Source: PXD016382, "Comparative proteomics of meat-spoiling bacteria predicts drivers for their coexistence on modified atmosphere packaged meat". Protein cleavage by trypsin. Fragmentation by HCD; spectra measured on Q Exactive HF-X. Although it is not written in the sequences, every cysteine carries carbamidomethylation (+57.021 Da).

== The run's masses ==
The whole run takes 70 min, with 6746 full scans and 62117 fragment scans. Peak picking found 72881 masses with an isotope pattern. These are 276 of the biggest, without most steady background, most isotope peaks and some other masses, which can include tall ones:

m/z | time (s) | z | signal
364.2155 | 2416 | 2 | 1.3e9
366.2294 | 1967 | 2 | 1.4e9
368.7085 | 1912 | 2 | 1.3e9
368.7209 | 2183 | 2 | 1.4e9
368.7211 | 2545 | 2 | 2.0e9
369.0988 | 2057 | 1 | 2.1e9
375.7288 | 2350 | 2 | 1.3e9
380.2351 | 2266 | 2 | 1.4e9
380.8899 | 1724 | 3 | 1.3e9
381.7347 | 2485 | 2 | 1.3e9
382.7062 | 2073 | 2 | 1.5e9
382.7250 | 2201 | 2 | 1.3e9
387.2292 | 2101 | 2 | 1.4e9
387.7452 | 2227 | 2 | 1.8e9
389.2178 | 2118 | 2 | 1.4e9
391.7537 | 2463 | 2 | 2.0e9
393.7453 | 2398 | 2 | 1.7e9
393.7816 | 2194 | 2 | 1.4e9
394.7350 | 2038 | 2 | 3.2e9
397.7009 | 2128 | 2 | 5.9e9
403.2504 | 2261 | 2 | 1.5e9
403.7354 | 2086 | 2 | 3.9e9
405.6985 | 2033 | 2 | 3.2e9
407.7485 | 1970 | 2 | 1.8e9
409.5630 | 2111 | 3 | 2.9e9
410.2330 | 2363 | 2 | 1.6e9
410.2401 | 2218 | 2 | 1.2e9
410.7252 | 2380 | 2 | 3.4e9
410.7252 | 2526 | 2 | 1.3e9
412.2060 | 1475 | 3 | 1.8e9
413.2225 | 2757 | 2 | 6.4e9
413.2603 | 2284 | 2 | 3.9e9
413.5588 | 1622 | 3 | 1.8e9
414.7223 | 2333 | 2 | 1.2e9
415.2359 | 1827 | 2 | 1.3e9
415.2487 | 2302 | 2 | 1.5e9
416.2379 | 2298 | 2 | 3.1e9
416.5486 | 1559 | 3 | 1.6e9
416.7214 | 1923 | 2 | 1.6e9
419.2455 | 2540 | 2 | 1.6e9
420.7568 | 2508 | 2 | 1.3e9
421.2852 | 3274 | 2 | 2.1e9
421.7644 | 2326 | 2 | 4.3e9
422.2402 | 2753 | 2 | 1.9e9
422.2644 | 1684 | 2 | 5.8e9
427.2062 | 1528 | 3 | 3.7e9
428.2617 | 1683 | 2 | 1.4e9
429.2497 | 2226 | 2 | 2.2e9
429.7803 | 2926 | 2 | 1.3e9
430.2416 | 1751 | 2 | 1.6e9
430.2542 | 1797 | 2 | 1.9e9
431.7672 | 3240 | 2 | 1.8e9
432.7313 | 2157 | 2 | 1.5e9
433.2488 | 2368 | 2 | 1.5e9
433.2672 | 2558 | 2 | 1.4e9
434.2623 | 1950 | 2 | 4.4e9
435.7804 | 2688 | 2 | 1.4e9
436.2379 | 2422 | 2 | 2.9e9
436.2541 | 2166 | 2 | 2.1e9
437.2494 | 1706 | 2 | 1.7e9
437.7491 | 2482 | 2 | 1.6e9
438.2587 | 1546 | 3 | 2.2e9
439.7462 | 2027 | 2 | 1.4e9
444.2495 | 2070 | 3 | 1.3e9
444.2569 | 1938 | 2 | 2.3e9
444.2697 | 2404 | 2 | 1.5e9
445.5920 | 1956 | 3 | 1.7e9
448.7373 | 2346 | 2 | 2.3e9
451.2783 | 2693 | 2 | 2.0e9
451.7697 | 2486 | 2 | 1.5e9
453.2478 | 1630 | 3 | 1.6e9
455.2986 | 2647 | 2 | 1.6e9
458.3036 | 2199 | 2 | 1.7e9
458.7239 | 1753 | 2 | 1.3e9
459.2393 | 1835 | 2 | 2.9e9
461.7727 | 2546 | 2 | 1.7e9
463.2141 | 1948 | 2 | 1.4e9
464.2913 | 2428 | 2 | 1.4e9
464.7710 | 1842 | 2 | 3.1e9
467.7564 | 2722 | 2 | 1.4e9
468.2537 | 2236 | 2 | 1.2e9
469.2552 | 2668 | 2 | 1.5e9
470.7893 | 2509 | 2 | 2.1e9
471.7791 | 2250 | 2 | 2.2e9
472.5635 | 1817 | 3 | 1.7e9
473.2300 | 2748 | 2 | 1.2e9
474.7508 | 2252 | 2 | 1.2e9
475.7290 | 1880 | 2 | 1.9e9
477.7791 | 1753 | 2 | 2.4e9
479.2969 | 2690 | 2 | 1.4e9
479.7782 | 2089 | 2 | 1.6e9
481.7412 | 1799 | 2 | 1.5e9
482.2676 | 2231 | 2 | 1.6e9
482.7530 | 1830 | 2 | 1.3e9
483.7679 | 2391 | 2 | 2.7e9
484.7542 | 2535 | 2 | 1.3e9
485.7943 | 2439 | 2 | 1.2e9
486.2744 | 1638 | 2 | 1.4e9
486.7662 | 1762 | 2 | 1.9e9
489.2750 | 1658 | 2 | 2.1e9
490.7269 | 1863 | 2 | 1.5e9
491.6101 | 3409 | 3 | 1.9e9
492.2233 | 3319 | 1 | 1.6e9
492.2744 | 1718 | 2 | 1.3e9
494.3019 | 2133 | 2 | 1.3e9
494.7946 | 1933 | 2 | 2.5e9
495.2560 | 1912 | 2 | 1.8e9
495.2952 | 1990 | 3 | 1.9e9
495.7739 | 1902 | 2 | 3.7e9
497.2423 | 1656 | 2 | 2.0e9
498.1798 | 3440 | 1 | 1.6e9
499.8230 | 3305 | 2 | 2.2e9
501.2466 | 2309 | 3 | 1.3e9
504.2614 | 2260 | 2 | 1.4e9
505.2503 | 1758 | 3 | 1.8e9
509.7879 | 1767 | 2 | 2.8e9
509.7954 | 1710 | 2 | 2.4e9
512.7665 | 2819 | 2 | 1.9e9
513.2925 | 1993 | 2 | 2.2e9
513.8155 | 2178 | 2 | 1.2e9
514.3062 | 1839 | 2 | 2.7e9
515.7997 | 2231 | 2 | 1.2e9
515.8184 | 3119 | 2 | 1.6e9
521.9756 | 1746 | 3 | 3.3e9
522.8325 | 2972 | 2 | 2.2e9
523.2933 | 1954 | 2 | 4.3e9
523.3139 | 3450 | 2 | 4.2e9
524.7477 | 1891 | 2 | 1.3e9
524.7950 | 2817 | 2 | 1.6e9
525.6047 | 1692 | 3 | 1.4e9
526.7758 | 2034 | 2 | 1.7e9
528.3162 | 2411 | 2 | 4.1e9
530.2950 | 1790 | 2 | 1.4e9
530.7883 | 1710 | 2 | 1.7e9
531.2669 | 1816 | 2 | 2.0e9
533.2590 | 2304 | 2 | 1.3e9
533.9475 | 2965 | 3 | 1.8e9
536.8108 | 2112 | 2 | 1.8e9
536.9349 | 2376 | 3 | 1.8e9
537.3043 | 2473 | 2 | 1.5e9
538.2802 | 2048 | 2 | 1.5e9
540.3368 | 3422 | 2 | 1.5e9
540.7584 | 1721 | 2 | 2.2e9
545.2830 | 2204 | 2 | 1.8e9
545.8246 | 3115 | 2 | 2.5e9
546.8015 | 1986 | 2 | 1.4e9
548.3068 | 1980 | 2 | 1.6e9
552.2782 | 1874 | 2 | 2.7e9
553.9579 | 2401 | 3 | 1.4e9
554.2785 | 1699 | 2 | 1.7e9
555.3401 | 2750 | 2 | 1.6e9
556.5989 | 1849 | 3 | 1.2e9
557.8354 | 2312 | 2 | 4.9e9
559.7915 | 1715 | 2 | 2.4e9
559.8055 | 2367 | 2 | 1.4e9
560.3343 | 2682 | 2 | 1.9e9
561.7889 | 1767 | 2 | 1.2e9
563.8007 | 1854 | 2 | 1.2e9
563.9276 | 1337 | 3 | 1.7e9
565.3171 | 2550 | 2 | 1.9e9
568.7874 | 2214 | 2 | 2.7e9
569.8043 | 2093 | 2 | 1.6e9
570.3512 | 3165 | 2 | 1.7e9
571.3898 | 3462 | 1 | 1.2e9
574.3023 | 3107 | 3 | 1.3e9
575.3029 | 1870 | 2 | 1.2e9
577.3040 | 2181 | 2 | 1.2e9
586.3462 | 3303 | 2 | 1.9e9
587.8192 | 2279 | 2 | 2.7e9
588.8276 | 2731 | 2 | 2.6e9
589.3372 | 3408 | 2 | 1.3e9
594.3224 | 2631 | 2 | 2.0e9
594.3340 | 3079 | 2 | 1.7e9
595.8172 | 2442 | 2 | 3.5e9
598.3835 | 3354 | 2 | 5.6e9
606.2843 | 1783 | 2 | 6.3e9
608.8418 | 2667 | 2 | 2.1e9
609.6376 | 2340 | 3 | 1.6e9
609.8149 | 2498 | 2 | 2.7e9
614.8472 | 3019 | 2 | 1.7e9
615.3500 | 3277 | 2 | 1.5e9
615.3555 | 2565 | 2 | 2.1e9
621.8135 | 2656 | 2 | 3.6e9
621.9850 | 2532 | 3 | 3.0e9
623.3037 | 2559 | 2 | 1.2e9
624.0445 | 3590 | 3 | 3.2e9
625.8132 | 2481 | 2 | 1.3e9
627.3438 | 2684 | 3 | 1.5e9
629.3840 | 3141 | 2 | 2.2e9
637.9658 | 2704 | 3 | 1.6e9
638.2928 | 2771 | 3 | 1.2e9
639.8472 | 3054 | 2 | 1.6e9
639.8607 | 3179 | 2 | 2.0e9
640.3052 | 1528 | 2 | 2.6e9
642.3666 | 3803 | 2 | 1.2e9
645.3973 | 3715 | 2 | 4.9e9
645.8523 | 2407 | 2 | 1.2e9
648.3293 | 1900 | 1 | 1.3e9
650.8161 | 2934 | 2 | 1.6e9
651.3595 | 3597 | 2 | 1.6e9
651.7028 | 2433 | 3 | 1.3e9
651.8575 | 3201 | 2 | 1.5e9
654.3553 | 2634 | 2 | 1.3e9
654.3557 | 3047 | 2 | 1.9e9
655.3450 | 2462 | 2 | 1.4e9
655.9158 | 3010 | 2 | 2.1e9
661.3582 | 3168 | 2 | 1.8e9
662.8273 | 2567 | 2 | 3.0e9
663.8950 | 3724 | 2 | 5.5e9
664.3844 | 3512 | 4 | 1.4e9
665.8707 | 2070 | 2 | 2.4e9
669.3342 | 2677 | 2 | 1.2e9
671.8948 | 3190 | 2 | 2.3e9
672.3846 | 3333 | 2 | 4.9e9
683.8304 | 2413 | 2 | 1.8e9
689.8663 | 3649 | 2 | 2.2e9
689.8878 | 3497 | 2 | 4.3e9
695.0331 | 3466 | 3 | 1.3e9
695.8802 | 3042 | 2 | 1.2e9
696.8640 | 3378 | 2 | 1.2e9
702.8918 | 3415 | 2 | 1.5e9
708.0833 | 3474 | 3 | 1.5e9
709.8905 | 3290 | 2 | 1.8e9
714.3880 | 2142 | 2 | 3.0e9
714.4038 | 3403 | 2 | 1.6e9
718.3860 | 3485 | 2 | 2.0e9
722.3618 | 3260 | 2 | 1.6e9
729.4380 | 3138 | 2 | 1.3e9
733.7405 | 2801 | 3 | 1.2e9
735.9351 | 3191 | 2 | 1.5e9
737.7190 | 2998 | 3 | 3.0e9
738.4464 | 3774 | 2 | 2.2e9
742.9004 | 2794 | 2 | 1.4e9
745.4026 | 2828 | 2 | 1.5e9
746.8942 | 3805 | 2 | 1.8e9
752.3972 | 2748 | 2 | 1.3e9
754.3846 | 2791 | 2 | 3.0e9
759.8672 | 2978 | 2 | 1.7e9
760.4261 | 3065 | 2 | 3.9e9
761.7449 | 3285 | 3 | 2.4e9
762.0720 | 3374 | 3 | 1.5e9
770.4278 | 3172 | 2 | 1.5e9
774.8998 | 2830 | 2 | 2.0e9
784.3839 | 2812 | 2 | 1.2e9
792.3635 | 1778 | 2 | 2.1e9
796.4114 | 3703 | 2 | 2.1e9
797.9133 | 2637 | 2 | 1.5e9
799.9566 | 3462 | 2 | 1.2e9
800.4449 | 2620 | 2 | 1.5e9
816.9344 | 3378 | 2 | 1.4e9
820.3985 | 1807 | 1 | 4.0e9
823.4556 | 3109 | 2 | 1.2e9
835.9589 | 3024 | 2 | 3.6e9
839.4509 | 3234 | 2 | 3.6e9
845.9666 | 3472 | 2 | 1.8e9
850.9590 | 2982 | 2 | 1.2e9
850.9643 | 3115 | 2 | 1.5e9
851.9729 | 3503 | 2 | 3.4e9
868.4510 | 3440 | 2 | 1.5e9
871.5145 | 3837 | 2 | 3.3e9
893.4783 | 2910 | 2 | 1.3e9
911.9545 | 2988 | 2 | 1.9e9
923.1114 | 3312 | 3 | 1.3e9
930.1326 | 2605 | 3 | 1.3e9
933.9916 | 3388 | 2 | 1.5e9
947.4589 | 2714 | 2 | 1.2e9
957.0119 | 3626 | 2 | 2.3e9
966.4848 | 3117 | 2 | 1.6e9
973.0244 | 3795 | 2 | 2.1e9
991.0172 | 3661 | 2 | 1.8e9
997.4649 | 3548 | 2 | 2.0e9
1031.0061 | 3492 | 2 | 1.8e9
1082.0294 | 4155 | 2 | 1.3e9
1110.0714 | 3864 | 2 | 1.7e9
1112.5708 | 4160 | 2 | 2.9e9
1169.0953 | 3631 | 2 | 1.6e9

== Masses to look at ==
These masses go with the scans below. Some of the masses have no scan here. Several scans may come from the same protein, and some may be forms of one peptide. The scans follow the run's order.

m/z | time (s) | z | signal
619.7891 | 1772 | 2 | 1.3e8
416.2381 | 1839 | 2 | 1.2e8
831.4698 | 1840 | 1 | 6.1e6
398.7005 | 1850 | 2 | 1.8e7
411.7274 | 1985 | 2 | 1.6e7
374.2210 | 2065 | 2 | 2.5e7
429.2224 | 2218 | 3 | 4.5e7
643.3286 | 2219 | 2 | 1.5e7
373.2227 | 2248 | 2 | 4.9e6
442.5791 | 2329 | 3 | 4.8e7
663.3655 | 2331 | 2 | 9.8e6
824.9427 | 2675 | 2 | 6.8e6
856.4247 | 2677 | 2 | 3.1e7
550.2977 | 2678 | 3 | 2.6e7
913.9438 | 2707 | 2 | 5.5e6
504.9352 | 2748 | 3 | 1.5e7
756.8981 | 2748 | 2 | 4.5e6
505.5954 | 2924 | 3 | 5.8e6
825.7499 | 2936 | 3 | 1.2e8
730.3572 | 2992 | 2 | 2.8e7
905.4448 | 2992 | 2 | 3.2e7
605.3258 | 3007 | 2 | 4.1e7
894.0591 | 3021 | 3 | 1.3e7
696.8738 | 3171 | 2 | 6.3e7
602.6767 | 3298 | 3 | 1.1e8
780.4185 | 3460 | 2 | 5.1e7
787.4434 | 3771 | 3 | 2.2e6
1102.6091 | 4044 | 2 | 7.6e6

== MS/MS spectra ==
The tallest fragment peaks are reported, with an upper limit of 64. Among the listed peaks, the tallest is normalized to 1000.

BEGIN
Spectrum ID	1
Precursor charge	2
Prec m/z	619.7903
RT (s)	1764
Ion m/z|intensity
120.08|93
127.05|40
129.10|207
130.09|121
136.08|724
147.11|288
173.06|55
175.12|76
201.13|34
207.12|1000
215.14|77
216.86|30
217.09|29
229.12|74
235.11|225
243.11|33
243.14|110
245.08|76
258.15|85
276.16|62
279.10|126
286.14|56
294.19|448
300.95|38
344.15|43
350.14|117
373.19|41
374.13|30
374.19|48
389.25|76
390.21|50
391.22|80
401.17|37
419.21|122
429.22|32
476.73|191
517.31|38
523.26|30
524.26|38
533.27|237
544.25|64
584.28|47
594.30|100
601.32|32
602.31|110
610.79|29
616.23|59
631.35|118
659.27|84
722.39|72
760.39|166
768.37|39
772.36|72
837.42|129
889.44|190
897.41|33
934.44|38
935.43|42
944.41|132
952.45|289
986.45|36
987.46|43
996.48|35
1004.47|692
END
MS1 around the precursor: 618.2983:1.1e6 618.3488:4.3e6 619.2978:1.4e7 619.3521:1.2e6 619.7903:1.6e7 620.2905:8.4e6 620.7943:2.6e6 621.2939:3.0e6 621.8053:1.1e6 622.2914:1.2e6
Possible sequences:
1. AYDEENQIEK (confident, 99%)
Peaks accounted for: y(1)-H2O 129.10, y(1)-NH3 130.09, Y immonium 136.08, y(1) 147.11, a(2) 207.12, internal IE-CO 215.14, internal DE-CO 217.09, b(2) 235.11, internal NQ 243.11, internal IE 243.14, internal DE 245.08, y(2)-H2O 258.15, y(2) 276.16, internal YD 279.10, b(3) 350.14, internal DEE 374.13, y(3) 389.25, y(4) 517.31, y(5) 631.35, y(6) 760.39, y(7) 889.44, y(8)-H2O 986.45, y(8)-H2O isotope 987.46, y(8) 1004.47

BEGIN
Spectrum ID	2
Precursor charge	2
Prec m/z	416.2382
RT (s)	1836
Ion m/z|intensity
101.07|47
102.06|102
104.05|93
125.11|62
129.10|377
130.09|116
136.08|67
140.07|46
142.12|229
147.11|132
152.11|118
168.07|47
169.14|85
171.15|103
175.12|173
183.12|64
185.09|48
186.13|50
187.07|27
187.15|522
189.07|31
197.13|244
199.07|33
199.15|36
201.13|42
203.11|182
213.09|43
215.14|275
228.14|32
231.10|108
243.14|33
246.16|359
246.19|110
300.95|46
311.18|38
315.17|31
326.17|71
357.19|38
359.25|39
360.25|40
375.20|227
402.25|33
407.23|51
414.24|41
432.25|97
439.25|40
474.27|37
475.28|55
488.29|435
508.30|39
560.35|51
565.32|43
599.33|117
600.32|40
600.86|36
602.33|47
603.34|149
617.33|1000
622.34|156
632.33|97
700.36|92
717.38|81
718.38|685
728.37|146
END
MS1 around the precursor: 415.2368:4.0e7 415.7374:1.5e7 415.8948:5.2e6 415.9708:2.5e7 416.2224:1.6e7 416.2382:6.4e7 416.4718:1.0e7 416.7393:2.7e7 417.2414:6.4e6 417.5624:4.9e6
Possible sequences:
1. LTEIEAR (confident, 98%)
Peaks accounted for: E immonium 102.06, y(1) 175.12, a(2) 187.15, b(2)-H2O 197.13, internal TE-CO 203.11, internal TE-H2O 213.09, b(2) 215.14, internal TE 231.10, internal EI 243.14, y(2) 246.16, b(3)-H2O 326.17, y(3)-H2O 357.19, y(3) 375.20, prec-H2O^2+ 407.23, y(4) 488.29, y(5)-H2O 599.33, y(5) 617.33, y(6) 718.38

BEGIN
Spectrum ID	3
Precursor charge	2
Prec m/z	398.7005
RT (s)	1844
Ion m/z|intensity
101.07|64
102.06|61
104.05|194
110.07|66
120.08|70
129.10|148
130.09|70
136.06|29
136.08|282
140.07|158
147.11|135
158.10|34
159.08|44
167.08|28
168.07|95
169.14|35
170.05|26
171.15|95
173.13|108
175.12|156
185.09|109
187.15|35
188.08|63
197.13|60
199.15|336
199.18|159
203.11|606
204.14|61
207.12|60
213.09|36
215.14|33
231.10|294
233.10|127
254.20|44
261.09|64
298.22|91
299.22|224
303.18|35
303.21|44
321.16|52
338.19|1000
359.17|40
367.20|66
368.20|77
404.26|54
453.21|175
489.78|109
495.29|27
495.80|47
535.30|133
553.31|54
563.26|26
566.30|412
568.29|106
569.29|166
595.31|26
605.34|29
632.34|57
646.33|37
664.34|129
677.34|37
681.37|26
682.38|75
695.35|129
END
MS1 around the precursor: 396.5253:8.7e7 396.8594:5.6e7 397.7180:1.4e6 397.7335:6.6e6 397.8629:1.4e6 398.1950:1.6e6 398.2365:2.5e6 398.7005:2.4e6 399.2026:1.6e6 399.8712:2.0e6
Possible sequences:
1. MEMTGVK via the M+1 peak (probable, 90%)
Peaks accounted for: E immonium 102.06, M immonium 104.05, y(1)-H2O 129.10, y(1)-NH3 130.09, y(1) 147.11, a(2) 233.10, b(2) 261.09, y(3) 303.21, y(4) 404.26, y(5) 535.30, y(6)-H2O 646.33, y(6) 664.34

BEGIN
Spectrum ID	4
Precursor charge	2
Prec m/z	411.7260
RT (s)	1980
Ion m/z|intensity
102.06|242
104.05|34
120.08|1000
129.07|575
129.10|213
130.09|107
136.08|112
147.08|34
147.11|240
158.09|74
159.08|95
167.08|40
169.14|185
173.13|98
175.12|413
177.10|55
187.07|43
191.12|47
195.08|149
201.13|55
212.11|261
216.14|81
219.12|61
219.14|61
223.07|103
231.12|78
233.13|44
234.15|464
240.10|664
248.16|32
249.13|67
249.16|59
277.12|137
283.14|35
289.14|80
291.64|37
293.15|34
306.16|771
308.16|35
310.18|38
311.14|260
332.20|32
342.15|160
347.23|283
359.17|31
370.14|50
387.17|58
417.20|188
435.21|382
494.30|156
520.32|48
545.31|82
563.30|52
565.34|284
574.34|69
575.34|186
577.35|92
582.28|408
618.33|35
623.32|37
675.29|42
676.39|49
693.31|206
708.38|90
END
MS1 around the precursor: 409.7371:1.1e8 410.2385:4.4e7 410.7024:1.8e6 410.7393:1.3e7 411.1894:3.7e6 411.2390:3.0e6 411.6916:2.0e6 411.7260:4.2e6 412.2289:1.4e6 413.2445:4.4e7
Possible sequences:
1. EQAFLSK (probable, 95%)
Peaks accounted for: a(1) 102.06, F immonium 120.08, y(1)-H2O 129.10, y(1)-NH3 130.09, y(1) 147.11, y(2)-H2O 216.14, y(2) 234.15, b(2)-H2O 240.10, b(3)-H2O 311.14, internal AFL 332.20, y(3) 347.23, y(4) 494.30, y(5) 565.34

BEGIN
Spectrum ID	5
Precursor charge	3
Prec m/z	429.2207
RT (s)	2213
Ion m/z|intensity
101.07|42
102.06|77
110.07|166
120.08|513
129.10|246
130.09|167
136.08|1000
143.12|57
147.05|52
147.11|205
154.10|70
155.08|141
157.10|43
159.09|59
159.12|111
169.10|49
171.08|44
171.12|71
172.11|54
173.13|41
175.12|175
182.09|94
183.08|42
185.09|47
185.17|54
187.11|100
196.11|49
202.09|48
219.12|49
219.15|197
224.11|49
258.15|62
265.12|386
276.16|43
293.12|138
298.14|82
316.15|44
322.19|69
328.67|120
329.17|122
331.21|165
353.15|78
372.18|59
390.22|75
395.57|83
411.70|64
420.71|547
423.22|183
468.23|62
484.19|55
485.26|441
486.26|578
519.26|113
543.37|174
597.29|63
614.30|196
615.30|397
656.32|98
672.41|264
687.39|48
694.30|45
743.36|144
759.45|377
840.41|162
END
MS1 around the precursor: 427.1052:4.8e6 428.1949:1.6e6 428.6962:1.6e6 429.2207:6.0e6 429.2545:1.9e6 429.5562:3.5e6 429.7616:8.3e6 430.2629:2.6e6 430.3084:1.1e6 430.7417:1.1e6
Possible sequences:
1. QAFVPSHEGWK (confident, 99%)
Peaks accounted for: a(1) 101.07, E immonium 102.06, H immonium 110.07, F immonium 120.08, y(1)-H2O 129.10, y(1)-NH3 130.09, y(1) 147.11, W immonium 159.09, a(2) 172.11, b(2)-H2O 182.09, b(2)-NH3 183.08, y(5)^2+ 328.67, b(3)-H2O 329.17, y(6)^2+ 372.18, y(3) 390.22, y(7)-H2O^2+ 411.70, y(7)^2+ 420.71, prec-H2O^3+ 423.22, b(9)-H2O^2+ 468.23, y(4) 519.26, y(5) 656.32, internal PSHEGW 694.30, y(6) 743.36, y(7) 840.41

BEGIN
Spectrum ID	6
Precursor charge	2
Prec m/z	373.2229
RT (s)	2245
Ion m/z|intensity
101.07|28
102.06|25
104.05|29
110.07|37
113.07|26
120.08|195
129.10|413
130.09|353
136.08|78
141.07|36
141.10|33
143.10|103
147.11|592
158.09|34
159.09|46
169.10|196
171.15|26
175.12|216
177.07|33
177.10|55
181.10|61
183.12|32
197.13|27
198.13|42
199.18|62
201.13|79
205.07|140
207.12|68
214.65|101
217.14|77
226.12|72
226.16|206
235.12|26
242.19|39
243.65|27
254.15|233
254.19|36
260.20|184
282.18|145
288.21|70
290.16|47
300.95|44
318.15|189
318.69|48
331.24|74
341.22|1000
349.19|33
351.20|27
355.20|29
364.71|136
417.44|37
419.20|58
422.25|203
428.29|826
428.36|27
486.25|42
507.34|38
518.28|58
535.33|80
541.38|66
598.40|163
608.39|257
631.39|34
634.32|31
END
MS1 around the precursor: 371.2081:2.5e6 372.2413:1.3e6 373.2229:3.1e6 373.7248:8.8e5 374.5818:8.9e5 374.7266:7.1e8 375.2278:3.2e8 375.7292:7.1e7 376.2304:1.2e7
Possible sequences:
1. M[Oxidation]GLPAIK (confident, 99%)
Peaks accounted for: M immonium 104.05, y(1)-H2O 129.10, y(1)-NH3 130.09, b(2)-CH4SO 141.07, y(1) 147.11, a(2) 177.07, b(2) 205.07, y(4)^2+ 214.65, y(2)-H2O 242.19, b(3)-CH4SO 254.15, y(2) 260.20, internal LPA 282.18, a(3) 290.16, b(3) 318.15, y(3) 331.24, prec-CH4SO^2+ 341.22, prec-NH3^2+ 364.71, b(5)-CH4SO 422.25, y(4) 428.29, b(5) 486.25, b(6)-CH4SO 535.33, y(5) 541.38, y(6) 598.40

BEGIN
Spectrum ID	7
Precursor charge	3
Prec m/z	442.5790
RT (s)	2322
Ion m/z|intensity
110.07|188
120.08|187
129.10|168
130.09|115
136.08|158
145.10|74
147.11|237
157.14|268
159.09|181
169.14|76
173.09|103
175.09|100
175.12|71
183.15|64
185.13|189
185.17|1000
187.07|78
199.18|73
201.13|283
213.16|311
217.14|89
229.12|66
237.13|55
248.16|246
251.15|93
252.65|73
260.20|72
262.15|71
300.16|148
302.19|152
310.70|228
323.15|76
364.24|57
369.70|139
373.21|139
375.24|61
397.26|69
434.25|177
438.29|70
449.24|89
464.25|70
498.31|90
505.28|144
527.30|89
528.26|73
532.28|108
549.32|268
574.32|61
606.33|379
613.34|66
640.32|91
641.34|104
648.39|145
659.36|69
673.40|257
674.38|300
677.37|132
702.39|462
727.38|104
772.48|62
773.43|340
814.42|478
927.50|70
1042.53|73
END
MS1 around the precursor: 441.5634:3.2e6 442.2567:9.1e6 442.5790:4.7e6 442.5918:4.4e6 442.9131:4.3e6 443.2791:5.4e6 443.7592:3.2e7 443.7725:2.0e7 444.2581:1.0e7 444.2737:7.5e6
Possible sequences:
1. VLADISNDTHLK (confident, 99%)
Peaks accounted for: H immonium 110.07, y(1)-H2O 129.10, y(1)-NH3 130.09, y(1) 147.11, a(2) 185.17, b(2) 213.16, y(2) 260.20, internal LAD 300.16, y(3) 397.26, y(8)^2+ 464.25, y(4) 498.31, y(5) 613.34, y(6) 727.38, y(7) 814.42, y(8) 927.50, y(9) 1042.53
Probably co-isolated: LLHGQVATAWTK [z=3] - y(2) 248.16, b(3) 364.24, y(3) 434.25, y(4) 505.28, b(5) 549.32, y(5) 606.33, b(6) 648.39, y(6) 677.37

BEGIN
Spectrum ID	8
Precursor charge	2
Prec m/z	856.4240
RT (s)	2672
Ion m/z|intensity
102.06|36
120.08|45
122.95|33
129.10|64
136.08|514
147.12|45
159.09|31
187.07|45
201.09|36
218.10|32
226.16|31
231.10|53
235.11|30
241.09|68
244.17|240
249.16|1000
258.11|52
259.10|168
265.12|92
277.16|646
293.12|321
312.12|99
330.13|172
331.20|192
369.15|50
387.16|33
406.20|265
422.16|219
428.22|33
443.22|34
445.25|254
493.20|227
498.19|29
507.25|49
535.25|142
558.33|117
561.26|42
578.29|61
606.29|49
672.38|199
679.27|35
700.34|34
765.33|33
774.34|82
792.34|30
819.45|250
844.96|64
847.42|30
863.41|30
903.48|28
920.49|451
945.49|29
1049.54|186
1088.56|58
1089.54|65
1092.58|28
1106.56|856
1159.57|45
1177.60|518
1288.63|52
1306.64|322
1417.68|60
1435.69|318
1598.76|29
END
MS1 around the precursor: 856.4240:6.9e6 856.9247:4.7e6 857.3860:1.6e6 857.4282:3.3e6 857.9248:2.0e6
Possible sequences:
1. IYEEAGETFNINSPK (confident, 99%)
Peaks accounted for: E immonium 102.06, F immonium 120.08, y(1)-H2O 129.10, Y immonium 136.08, y(1) 147.12, internal GE 187.07, internal EA 201.09, y(2)-H2O 226.16, internal ET 231.10, internal EE-H2O 241.09, y(2) 244.17, a(2) 249.16, internal EAG 258.11, internal EE 259.10, internal YE-CO 265.12, b(2) 277.16, internal YE 293.12, internal EEA-H2O 312.12, internal EEA 330.13, y(3) 331.20, internal EEAG 387.16, b(3) 406.20, internal YEE 422.16, y(4)-NH3 428.22, y(4) 445.25, internal YEEA 493.20, a(4) 507.25, b(4) 535.25, y(5) 558.33, a(5) 578.29, b(5) 606.29, y(6) 672.38, b(7)-H2O 774.34, y(7) 819.45, prec-H2O^2+ 847.42, y(8)-NH3 903.48, y(8) 920.49, y(9) 1049.54, y(10)-H2O 1088.56, y(10)-NH3 1089.54, y(10) 1106.56, y(11) 1177.60, y(12)-H2O 1288.63, y(12) 1306.64, y(13)-H2O 1417.68, y(13) 1435.69, y(14) 1598.76

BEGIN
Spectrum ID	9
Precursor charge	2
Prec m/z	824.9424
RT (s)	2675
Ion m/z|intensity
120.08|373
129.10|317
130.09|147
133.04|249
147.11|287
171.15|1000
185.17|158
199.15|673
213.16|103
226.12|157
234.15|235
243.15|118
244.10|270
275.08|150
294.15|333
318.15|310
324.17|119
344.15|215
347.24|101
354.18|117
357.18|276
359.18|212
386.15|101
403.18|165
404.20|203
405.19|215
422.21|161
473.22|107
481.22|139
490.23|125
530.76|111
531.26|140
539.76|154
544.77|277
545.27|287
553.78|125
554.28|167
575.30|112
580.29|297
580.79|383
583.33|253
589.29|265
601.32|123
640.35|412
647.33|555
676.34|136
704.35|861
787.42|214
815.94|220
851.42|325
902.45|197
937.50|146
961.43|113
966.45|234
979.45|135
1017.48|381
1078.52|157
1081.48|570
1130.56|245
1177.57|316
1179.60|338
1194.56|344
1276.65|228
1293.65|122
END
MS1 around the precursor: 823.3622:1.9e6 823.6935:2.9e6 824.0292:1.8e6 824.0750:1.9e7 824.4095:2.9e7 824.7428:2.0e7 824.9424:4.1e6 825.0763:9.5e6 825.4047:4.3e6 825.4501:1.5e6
Relative to scan 4, this peptide measures about 826.43 Da heavier. Recurring here: that scan's y(1), y(2) and y(3).
Possible sequences:
1. ENLINDKEQAFLSK (probable, 90%)
Peaks accounted for: F immonium 120.08, y(1)-H2O 129.10, y(1)-NH3 130.09, y(1) 147.11, y(2) 234.15, b(2) 244.10, y(3) 347.24, b(3) 357.18, prec-H2O^2+ 815.94

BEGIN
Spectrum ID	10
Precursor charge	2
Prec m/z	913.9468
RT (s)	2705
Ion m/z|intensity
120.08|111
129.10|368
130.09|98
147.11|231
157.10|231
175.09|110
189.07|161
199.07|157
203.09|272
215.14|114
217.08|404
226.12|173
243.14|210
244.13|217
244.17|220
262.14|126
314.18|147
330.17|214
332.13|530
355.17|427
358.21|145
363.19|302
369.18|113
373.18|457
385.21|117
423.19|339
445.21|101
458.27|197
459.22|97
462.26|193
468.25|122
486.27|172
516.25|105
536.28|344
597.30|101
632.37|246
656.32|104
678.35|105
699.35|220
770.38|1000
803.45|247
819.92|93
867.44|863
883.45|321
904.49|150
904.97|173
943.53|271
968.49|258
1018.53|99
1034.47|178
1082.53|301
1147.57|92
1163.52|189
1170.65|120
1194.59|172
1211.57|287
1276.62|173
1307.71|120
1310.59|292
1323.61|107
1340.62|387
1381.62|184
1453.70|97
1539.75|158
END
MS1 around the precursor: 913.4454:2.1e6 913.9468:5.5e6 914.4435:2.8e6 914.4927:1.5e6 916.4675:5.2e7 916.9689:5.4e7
Possible sequences:
1. GVSEIEENTPAYLM[Oxidation]EK via the M+1 peak (confident, 99%)
Peaks accounted for: a(2) 129.10, y(1)-NH3 130.09, y(1) 147.11, b(2) 157.10, internal SE-H2O 199.07, internal EI-CO 215.14, internal SE 217.08, b(3)-H2O 226.12, internal EI 243.14, b(3) 244.13, internal SEI 330.17, b(4)-H2O 355.17, b(4) 373.18, y(3) 423.19, a(5) 458.27, internal SEIE 459.22, b(5)-H2O 468.25, b(5) 486.27, y(4) 536.28, b(6)-H2O 597.30, y(5) 699.35, y(6) 770.38, y(7)-CH4SO 803.45, y(7) 867.44, y(8)-CH4SO 904.49, y(8) 968.49, y(9)-CH4SO 1018.53, y(9) 1082.53, y(10)-CH4SO 1147.57, y(10) 1211.57, y(11)-CH4SO 1276.62, y(11)-NH3 1323.61, y(11) 1340.62, y(12) 1453.70

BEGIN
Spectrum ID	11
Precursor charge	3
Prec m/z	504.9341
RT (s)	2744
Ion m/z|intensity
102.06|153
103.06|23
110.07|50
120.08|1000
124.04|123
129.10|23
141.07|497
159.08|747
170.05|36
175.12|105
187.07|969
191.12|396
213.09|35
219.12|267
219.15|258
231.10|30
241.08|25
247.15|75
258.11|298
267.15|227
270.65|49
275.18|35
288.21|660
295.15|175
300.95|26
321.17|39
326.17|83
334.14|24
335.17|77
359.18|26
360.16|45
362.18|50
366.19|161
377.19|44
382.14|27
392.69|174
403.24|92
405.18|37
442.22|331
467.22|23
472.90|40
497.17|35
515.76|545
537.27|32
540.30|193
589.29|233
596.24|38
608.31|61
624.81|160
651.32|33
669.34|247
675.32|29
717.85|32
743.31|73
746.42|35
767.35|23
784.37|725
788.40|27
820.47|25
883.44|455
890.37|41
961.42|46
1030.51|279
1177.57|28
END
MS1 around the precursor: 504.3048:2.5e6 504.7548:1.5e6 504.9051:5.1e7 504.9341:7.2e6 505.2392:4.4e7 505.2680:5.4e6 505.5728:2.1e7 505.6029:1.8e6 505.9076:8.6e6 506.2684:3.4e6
Possible sequences:
1. EEPTHVLVAFDAGK (possible, 60%)
Peaks accounted for: a(1) 102.06, H immonium 110.07, F immonium 120.08, y(1)-H2O 129.10, a(2) 231.10, b(2)-H2O 241.08, y(3) 275.18, y(5) 537.27, y(6) 608.31, b(6)-H2O 675.32, b(7)-H2O 788.40

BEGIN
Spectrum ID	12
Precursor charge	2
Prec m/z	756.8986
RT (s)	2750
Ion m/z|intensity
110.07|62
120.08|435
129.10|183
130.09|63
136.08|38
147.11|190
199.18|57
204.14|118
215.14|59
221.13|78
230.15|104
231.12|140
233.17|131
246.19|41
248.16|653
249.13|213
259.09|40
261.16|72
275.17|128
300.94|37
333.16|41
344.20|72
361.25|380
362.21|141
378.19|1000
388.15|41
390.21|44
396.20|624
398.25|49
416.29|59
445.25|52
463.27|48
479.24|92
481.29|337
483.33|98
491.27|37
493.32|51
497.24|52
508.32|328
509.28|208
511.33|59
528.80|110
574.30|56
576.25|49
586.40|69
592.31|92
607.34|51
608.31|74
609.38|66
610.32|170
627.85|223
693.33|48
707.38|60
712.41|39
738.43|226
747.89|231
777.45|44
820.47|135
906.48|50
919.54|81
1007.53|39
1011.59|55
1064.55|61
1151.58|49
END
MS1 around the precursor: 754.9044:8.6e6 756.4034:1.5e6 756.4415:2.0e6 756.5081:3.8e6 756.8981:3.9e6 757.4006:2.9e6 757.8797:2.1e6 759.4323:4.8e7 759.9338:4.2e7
Possible sequences:
1. EEPTHVLVAFDAGK (confident, 99%)
Peaks accounted for: H immonium 110.07, F immonium 120.08, y(1)-H2O 129.10, y(1)-NH3 130.09, y(1) 147.11, y(2) 204.14, b(2) 259.09, y(3) 275.17, y(4) 390.21, y(10)^2+ 528.80, b(5)-H2O 576.25, y(6) 608.31, y(12)^2+ 627.85, b(6) 693.33, y(7) 707.38, prec-H2O^2+ 747.89, y(8) 820.47, y(9) 919.54
Probably co-isolated: FTNSGTEAVMSTIR [z=2] - b(2) 249.13, y(5) 607.34, y(8) 906.48, y(9) 1007.53, y(10) 1064.55

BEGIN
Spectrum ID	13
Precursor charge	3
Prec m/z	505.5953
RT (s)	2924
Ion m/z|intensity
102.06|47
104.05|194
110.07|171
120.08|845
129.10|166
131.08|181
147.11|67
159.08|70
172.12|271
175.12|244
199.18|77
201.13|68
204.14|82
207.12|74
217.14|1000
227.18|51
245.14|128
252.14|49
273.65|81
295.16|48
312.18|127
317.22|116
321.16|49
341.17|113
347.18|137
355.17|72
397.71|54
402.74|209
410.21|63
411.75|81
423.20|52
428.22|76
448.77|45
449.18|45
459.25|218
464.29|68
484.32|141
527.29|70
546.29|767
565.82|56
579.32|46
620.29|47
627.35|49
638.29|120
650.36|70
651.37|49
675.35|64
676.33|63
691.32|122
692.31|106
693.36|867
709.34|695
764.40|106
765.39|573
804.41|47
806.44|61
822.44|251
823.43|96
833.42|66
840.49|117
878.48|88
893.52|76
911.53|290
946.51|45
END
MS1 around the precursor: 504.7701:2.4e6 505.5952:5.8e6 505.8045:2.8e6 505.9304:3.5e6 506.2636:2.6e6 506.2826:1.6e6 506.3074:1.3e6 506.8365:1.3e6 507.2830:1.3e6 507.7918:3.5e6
Possible sequences:
1. N[Deamidated]GLHTNALFSFHR (confident, 98%)
Peaks accounted for: H immonium 110.07, F immonium 120.08, y(1) 175.12, y(4)^2+ 273.65, y(2)-NH3 295.16, y(2) 312.18, y(5)^2+ 347.18, b(7)^2+ 355.17, b(4) 423.20, y(3) 459.25, y(4) 546.29, b(6)-H2O 620.29, b(6) 638.29, y(5)-H2O 675.35, y(5)-NH3 676.33, b(7)-H2O 691.32, b(7)-NH3 692.31, y(5) 693.36, b(7) 709.34, b(8)-H2O 804.41, y(6) 806.44

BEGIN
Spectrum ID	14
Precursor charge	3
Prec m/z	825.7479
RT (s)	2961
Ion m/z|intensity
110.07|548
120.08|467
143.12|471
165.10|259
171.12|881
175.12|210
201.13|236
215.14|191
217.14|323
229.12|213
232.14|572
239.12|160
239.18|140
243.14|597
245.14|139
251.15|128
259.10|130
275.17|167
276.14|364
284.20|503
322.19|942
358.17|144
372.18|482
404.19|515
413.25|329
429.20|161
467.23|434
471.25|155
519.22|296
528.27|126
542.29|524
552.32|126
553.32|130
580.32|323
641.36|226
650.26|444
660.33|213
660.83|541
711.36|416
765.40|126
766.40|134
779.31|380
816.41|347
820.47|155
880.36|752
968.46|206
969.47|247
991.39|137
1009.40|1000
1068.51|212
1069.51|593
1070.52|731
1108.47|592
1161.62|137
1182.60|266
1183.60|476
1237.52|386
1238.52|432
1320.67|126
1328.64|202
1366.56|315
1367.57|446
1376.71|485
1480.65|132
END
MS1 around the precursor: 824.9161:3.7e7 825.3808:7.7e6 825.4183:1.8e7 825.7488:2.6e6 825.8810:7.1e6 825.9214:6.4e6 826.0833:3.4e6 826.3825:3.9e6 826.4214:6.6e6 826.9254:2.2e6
Possible sequences:
1. MLENEMSKEEPTHVLVAFDAGK (possible, 60%)
Peaks accounted for: H immonium 110.07, F immonium 120.08, a(2) 217.14, b(2) 245.14, y(3) 275.17, y(4)-H2O 372.18

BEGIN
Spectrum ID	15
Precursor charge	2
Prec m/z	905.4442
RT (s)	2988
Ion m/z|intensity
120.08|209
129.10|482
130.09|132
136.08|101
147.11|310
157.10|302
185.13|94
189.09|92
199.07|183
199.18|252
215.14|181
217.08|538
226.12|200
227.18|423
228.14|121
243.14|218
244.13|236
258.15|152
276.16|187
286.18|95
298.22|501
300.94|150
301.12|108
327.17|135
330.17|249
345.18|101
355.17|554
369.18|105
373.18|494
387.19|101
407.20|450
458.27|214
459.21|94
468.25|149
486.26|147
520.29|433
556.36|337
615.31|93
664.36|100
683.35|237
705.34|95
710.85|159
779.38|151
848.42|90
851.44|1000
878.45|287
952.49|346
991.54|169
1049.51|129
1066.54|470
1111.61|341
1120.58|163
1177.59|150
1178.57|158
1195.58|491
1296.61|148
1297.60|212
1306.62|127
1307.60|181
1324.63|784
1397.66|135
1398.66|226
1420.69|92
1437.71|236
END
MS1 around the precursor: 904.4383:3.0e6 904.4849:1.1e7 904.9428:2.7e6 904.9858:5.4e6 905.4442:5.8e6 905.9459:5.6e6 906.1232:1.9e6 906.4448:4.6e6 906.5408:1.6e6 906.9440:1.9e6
Possible sequences:
1. GVSEIEENTPAYLMEK (confident, 99%)
Peaks accounted for: a(2) 129.10, y(1)-NH3 130.09, Y immonium 136.08, y(1) 147.11, b(2) 157.10, internal SE-CO 189.09, internal SE-H2O 199.07, internal EI-CO 215.14, internal SE 217.08, b(3)-H2O 226.12, internal EI 243.14, b(3) 244.13, y(2)-H2O 258.15, y(2) 276.16, internal SEI 330.17, a(4) 345.18, b(4)-H2O 355.17, b(4) 373.18, y(3) 407.20, a(5) 458.27, internal SEIE 459.21, b(5)-H2O 468.25, b(5) 486.26, y(4) 520.29, b(6) 615.31, y(5) 683.35, internal PAYLME 705.34, y(12)-NH3^2+ 710.85, y(7) 851.44, y(8) 952.49, y(9)-NH3 1049.51, y(9) 1066.54, y(10) 1195.58, y(11)-H2O 1306.62, y(11)-NH3 1307.60, y(11) 1324.63, y(12)-NH3 1420.69, y(12) 1437.71

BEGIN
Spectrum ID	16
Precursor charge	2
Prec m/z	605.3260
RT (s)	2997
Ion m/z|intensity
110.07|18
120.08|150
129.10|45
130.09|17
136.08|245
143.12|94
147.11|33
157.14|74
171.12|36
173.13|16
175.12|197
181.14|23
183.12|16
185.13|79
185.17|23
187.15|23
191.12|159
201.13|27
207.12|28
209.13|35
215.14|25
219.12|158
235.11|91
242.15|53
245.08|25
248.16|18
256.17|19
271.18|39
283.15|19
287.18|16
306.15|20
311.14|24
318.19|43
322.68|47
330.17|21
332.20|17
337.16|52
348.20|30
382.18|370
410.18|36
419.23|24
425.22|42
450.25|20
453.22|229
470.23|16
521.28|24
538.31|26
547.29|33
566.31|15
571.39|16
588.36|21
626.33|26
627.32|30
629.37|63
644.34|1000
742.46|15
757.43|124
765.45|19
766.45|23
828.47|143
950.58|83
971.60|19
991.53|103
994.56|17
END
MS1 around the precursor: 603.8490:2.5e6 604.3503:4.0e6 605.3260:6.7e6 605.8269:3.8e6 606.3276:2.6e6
Possible sequences:
1. AFYAIPGSLDR (confident, 99%)
Peaks accounted for: F immonium 120.08, Y immonium 136.08, internal AI-CO 157.14, internal SL-CO 173.13, y(1) 175.12, internal SL-H2O 183.12, internal AI 185.13, a(2) 191.12, internal SL 201.13, internal YA-CO 207.12, b(2) 219.12, internal YA 235.11, internal FY-CO 283.15, internal FY 311.14, y(6)^2+ 322.68, internal YAI 348.20, b(3) 382.18, a(4) 425.22, b(4) 453.22, internal PGSLD 470.23, a(5) 538.31, y(5) 547.29, b(5) 566.31, y(6)-H2O 626.33, y(6) 644.34, y(7) 757.43, y(8) 828.47, y(9) 991.53

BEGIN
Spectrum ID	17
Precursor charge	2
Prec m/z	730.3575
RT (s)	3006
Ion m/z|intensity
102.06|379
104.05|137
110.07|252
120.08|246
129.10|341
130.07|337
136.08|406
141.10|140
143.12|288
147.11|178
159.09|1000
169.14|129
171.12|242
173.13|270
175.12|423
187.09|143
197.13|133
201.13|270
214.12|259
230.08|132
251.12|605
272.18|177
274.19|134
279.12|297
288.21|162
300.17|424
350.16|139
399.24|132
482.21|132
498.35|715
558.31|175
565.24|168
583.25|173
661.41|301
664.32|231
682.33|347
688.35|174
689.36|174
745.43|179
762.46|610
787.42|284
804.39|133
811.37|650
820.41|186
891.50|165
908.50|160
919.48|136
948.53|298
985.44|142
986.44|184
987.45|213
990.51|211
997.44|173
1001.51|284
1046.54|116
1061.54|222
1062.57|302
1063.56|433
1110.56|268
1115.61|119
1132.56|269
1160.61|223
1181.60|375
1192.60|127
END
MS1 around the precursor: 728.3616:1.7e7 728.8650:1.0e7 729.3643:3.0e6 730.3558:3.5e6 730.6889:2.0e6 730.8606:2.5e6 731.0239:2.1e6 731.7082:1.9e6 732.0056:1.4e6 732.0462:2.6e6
Possible sequences:
1. MFASDYSQIELR (confident, 99%)
Peaks accounted for: E immonium 102.06, M immonium 104.05, F immonium 120.08, Y immonium 136.08, y(1) 175.12, a(2) 251.12, b(2) 279.12, y(2) 288.21, b(3) 350.16, y(3)-H2O 399.24, y(6) 745.43, y(7) 908.50, y(9) 1110.56, y(10) 1181.60
Probably co-isolated: GGVIMDVVNAEQAR [z=2] - b(3) 214.12, y(6) 688.35, y(7) 787.42, y(9) 1001.51, y(10) 1132.56

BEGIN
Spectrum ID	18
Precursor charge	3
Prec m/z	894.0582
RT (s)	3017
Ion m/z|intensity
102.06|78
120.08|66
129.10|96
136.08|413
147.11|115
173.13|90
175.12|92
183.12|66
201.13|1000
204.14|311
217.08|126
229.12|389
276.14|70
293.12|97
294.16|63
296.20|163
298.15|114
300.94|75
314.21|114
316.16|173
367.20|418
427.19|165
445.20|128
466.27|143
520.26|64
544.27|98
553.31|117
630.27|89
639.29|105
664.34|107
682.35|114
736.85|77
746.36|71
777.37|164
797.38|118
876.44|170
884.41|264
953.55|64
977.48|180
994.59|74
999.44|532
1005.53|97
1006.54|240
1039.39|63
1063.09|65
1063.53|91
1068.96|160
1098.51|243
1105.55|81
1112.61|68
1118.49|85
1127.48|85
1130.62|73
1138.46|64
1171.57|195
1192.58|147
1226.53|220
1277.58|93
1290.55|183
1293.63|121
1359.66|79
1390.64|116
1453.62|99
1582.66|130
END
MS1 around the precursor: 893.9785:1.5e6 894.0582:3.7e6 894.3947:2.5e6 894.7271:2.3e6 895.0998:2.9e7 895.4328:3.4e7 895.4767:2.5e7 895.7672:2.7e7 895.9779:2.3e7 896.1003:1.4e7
Possible sequences:
1. DLSEVAMEHDYYEVDSDESVYGK (confident, 99%)
Peaks accounted for: E immonium 102.06, y(1)-H2O 129.10, Y immonium 136.08, y(1) 147.11, a(2) 201.13, y(2) 204.14, internal SE 217.08, b(2) 229.12, internal YE 293.12, b(3)-H2O 298.15, b(3) 316.16, y(3) 367.20, b(4)-H2O 427.19, b(4) 445.20, y(4) 466.27, b(5) 544.27, y(5) 553.31, y(6)-H2O 664.34, y(6) 682.35, y(7) 797.38, y(8) 884.41, y(9) 999.44, y(18)^2+ 1068.96, y(10) 1098.51, y(19)^2+ 1118.49, b(10) 1127.48, y(21)^2+ 1226.53, b(11) 1290.55, b(12) 1453.62, b(13) 1582.66

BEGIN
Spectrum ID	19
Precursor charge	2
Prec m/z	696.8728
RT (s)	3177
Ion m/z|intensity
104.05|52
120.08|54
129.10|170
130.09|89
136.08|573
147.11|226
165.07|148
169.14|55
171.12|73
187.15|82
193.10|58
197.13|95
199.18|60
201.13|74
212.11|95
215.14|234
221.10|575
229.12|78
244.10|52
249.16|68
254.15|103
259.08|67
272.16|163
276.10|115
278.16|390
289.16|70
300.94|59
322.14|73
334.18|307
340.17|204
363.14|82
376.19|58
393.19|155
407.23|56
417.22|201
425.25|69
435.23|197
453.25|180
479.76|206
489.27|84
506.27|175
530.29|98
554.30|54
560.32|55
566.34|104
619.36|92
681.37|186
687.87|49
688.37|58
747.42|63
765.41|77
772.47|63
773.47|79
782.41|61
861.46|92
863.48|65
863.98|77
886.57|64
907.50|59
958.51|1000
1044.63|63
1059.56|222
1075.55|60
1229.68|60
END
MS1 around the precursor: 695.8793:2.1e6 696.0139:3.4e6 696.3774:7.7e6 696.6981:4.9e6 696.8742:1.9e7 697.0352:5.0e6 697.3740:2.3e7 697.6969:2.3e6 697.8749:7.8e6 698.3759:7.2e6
Possible sequences:
1. YGLTPNQIIDMK (confident, 99%)
Peaks accounted for: M immonium 104.05, y(1)-H2O 129.10, y(1)-NH3 130.09, Y immonium 136.08, y(1) 147.11, internal GL 171.12, internal LT-CO 187.15, a(2) 193.10, internal LT-H2O 197.13, internal ID-CO 201.13, internal PN 212.11, internal LT 215.14, b(2) 221.10, internal ID 229.12, internal GLT-H2O 254.15, internal GLT 272.16, y(2) 278.16, b(3) 334.18, internal PNQ 340.17, y(3) 393.19, a(4) 407.23, b(4)-H2O 417.22, b(4) 435.23, internal PNQI 453.25, y(8)^2+ 479.76, y(4) 506.27, y(9)^2+ 530.29, internal PNQII 566.34, y(5) 619.36, internal PNQIID 681.37, prec-H2O^2+ 687.87, prec-H2O^2+ isotope 688.37, y(6) 747.42, y(7) 861.46, y(8) 958.51, y(9) 1059.56, y(11) 1229.68

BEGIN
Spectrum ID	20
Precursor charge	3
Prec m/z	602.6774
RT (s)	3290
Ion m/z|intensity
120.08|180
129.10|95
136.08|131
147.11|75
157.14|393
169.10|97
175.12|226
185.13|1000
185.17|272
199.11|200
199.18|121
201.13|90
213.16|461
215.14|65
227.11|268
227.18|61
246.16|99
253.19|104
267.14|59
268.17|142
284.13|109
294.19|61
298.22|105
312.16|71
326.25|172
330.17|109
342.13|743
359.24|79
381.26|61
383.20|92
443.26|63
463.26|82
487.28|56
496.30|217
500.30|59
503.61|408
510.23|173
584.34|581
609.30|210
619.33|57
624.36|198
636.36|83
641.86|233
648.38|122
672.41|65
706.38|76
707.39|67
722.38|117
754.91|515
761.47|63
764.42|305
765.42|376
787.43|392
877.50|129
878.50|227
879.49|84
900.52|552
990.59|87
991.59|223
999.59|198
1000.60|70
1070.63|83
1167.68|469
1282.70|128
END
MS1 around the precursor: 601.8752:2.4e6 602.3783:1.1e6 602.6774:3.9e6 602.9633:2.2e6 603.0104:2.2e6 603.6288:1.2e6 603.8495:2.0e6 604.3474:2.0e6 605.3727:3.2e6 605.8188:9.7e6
Possible sequences:
1. IAIPEDPAVLYQHLAR (confident, 99%)
Peaks accounted for: Y immonium 136.08, a(2) 157.14, internal PA 169.10, y(1) 175.12, b(2) 185.13, internal VL-CO 185.17, internal PE-CO 199.11, internal VL 213.16, internal PE 227.11, y(2) 246.16, internal PAV 268.17, internal DPA 284.13, b(3) 298.22, internal PED 342.13, y(3) 359.24, internal PAVL 381.26, internal DPAV 383.20, y(4) 496.30, y(13)^3+ 503.61, internal PEDPA 510.23, y(10)^2+ 584.34, internal PEDPAV 609.30, y(5) 624.36, y(11)^2+ 641.86, y(12)^2+ 706.38, y(13)^2+ 754.91, y(6) 787.43, y(7) 900.52, y(8) 999.59, y(9) 1070.63, y(10) 1167.68, y(11) 1282.70

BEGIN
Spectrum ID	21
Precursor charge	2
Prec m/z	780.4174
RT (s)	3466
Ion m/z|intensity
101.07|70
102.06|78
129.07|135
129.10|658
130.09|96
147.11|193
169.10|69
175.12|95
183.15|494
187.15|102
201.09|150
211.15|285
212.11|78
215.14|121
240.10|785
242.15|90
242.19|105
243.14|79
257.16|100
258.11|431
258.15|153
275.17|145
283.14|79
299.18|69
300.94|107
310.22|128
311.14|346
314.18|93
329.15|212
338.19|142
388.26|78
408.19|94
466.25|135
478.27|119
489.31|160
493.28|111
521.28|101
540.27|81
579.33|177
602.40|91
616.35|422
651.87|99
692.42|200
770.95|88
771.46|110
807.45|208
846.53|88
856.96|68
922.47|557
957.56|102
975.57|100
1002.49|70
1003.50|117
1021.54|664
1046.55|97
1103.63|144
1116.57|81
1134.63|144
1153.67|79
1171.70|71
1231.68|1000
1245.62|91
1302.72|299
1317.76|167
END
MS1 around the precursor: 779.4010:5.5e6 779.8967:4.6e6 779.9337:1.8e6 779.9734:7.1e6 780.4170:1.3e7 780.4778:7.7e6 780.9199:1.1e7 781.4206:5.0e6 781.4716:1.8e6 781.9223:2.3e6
Possible sequences:
1. EQAPIVDDILQYR (confident, 99%)
Peaks accounted for: Q immonium 101.07, a(1) 102.06, internal AP 169.10, y(1) 175.12, internal PI-CO 183.15, internal PI 211.15, b(2)-H2O 240.10, internal LQ 242.15, b(2) 258.11, internal PIV 310.22, b(3)-H2O 311.14, b(3) 329.15, y(2) 338.19, b(4)-H2O 408.19, y(3) 466.25, b(5)-H2O 521.28, internal PIVDD 540.27, y(4) 579.33, y(10)^2+ 616.35, y(11)^2+ 651.87, y(5) 692.42, y(6) 807.45, y(7) 922.47, y(8) 1021.54, y(9) 1134.63, y(10) 1231.68, y(11) 1302.72
Probably co-isolated: KLTIQEMILTLQK [z=2] - y(1) 147.11, b(2) 242.19, y(2) 275.17, y(3) 388.26, y(4) 489.31, y(5) 602.40, y(7) 846.53, b(8) 957.56, y(8) 975.57, y(9) 1103.63, b(10) 1171.70, y(11) 1317.76

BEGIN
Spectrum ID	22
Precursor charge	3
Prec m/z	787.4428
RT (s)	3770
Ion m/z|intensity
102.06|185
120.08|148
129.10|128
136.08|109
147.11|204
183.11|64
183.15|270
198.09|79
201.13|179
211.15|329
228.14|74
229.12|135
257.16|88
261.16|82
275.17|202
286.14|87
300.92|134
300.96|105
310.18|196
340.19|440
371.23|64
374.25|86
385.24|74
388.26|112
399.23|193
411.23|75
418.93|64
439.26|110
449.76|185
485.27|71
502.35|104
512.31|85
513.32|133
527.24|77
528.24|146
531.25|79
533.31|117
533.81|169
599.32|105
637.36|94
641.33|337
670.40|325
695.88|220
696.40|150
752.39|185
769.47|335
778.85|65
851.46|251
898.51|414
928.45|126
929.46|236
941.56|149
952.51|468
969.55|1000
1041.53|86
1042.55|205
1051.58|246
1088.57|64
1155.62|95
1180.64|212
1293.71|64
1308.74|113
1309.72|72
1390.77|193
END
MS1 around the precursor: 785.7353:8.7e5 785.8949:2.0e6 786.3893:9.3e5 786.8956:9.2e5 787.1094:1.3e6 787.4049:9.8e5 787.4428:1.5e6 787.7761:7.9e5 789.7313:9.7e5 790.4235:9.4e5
Possible sequences:
1. RLATIDVEAPLEVTVDDLVYK via the M+1 peak (confident, 99%)
Peaks accounted for: E immonium 102.06, y(1)-H2O 129.10, Y immonium 136.08, y(1) 147.11, internal VT-H2O 183.11, internal PL-CO 183.15, internal VT 201.13, internal PL 211.15, internal ID 229.12, y(2) 310.18, internal PLE 340.19, b(7)^2+ 385.24, internal EAPL 411.23, internal PLEV 439.26, b(8)^2+ 449.76, b(10)^2+ 533.81, y(5) 637.36, b(6) 670.40, y(12)^2+ 695.88, y(6) 752.39, b(7) 769.47, y(7) 851.46, b(8) 898.51, a(9) 941.56, y(8) 952.51, b(9) 969.55, y(9) 1051.58, y(11) 1293.71, y(12) 1390.77

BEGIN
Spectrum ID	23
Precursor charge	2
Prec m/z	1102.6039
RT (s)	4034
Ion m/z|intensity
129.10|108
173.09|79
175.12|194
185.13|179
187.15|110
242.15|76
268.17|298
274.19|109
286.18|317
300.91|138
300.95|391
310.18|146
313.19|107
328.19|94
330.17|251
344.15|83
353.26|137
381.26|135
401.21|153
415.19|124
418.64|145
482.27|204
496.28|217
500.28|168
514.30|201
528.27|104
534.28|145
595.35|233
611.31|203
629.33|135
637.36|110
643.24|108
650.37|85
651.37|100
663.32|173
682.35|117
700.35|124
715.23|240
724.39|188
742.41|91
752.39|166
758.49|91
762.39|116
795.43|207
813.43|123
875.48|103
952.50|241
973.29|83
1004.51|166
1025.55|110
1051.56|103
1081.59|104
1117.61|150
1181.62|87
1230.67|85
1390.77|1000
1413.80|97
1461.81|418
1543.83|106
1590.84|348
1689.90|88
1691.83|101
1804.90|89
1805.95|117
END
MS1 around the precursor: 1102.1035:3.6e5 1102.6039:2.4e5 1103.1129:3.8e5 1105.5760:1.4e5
Possible sequences:
1. LATIDVEAPLEVTVDDLVYK via the M+1 peak (confident, 99%)
Peaks accounted for: y(1)-H2O 129.10, internal AT 173.09, b(2) 185.13, b(3)-H2O 268.17, b(3) 286.18, y(2) 310.18, internal IDV 328.19, internal TID 330.17, internal DVE 344.15, b(4)-H2O 381.26, internal ATID 401.21, internal DVEA 415.19, b(5)-H2O 496.28, b(5) 514.30, b(6)-H2O 595.35, y(5) 637.36, b(7)-H2O 724.39, b(7) 742.41, y(6) 752.39, b(8)-H2O 795.43, b(8) 813.43, y(8) 952.50, y(9) 1051.56, y(12) 1390.77, y(13) 1461.81, y(14) 1590.84, y(15) 1689.90, y(16) 1804.90

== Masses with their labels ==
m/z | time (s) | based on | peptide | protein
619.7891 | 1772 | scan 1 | AYDEENQIEK | polA
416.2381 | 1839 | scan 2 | LTEIEAR | polA
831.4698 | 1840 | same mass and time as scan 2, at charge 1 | LTEIEAR | polA
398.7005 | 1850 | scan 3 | MEMTGVK via the M+1 peak | polA
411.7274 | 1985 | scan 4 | EQAFLSK | polA
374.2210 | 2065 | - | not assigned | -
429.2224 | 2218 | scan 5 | QAFVPSHEGWK | polA
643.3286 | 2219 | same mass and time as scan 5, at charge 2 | QAFVPSHEGWK | polA
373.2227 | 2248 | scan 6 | M[Oxidation]GLPAIK | polA
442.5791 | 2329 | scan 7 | VLADISNDTHLK | polA
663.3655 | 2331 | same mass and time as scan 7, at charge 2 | VLADISNDTHLK | polA
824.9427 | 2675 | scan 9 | ENLINDKEQAFLSK | polA
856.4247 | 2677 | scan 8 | IYEEAGETFNINSPK | polA
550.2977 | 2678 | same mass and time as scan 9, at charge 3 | ENLINDKEQAFLSK | polA
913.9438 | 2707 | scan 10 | GVSEIEENTPAYLM[Oxidation]EK via the M+1 peak | polA
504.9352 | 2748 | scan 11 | EEPTHVLVAFDAGK (uncertain) | polA, if the peptide is right
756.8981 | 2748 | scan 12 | EEPTHVLVAFDAGK | polA
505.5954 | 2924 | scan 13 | N[Deamidated]GLHTNALFSFHR | polA
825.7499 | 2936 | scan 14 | MLENEMSKEEPTHVLVAFDAGK (uncertain) | polA, if the peptide is right
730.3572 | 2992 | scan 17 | MFASDYSQIELR | polA
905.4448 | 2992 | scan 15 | GVSEIEENTPAYLMEK | polA
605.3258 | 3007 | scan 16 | AFYAIPGSLDR | polA
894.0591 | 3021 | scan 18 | DLSEVAMEHDYYEVDSDESVYGK | polA
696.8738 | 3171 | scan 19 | YGLTPNQIIDMK | polA
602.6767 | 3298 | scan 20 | IAIPEDPAVLYQHLAR | polA
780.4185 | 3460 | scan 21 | EQAPIVDDILQYR | polA
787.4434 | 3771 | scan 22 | RLATIDVEAPLEVTVDDLVYK via the M+1 peak | polA
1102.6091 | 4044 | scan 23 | LATIDVEAPLEVTVDDLVYK via the M+1 peak | polA

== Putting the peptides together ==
- Scans 1, 2, 3, 4, 5, 6, 7, 8, 9, 10, 12, 13, 15, 16, 17, 18, 19, 20, 21, 22 and 23: 20 peptides of DNA polymerase I (polA, A0AAW8R8W9). These scans cover residues 19-29, 34-46, 55-68, 159-186, 234-268, 295-304, 417-439, 443-458, 497-503, 520-541, 551-557, 575-587 and 647-681 of its 886 residues. Scans 11 and 14 may belong here too.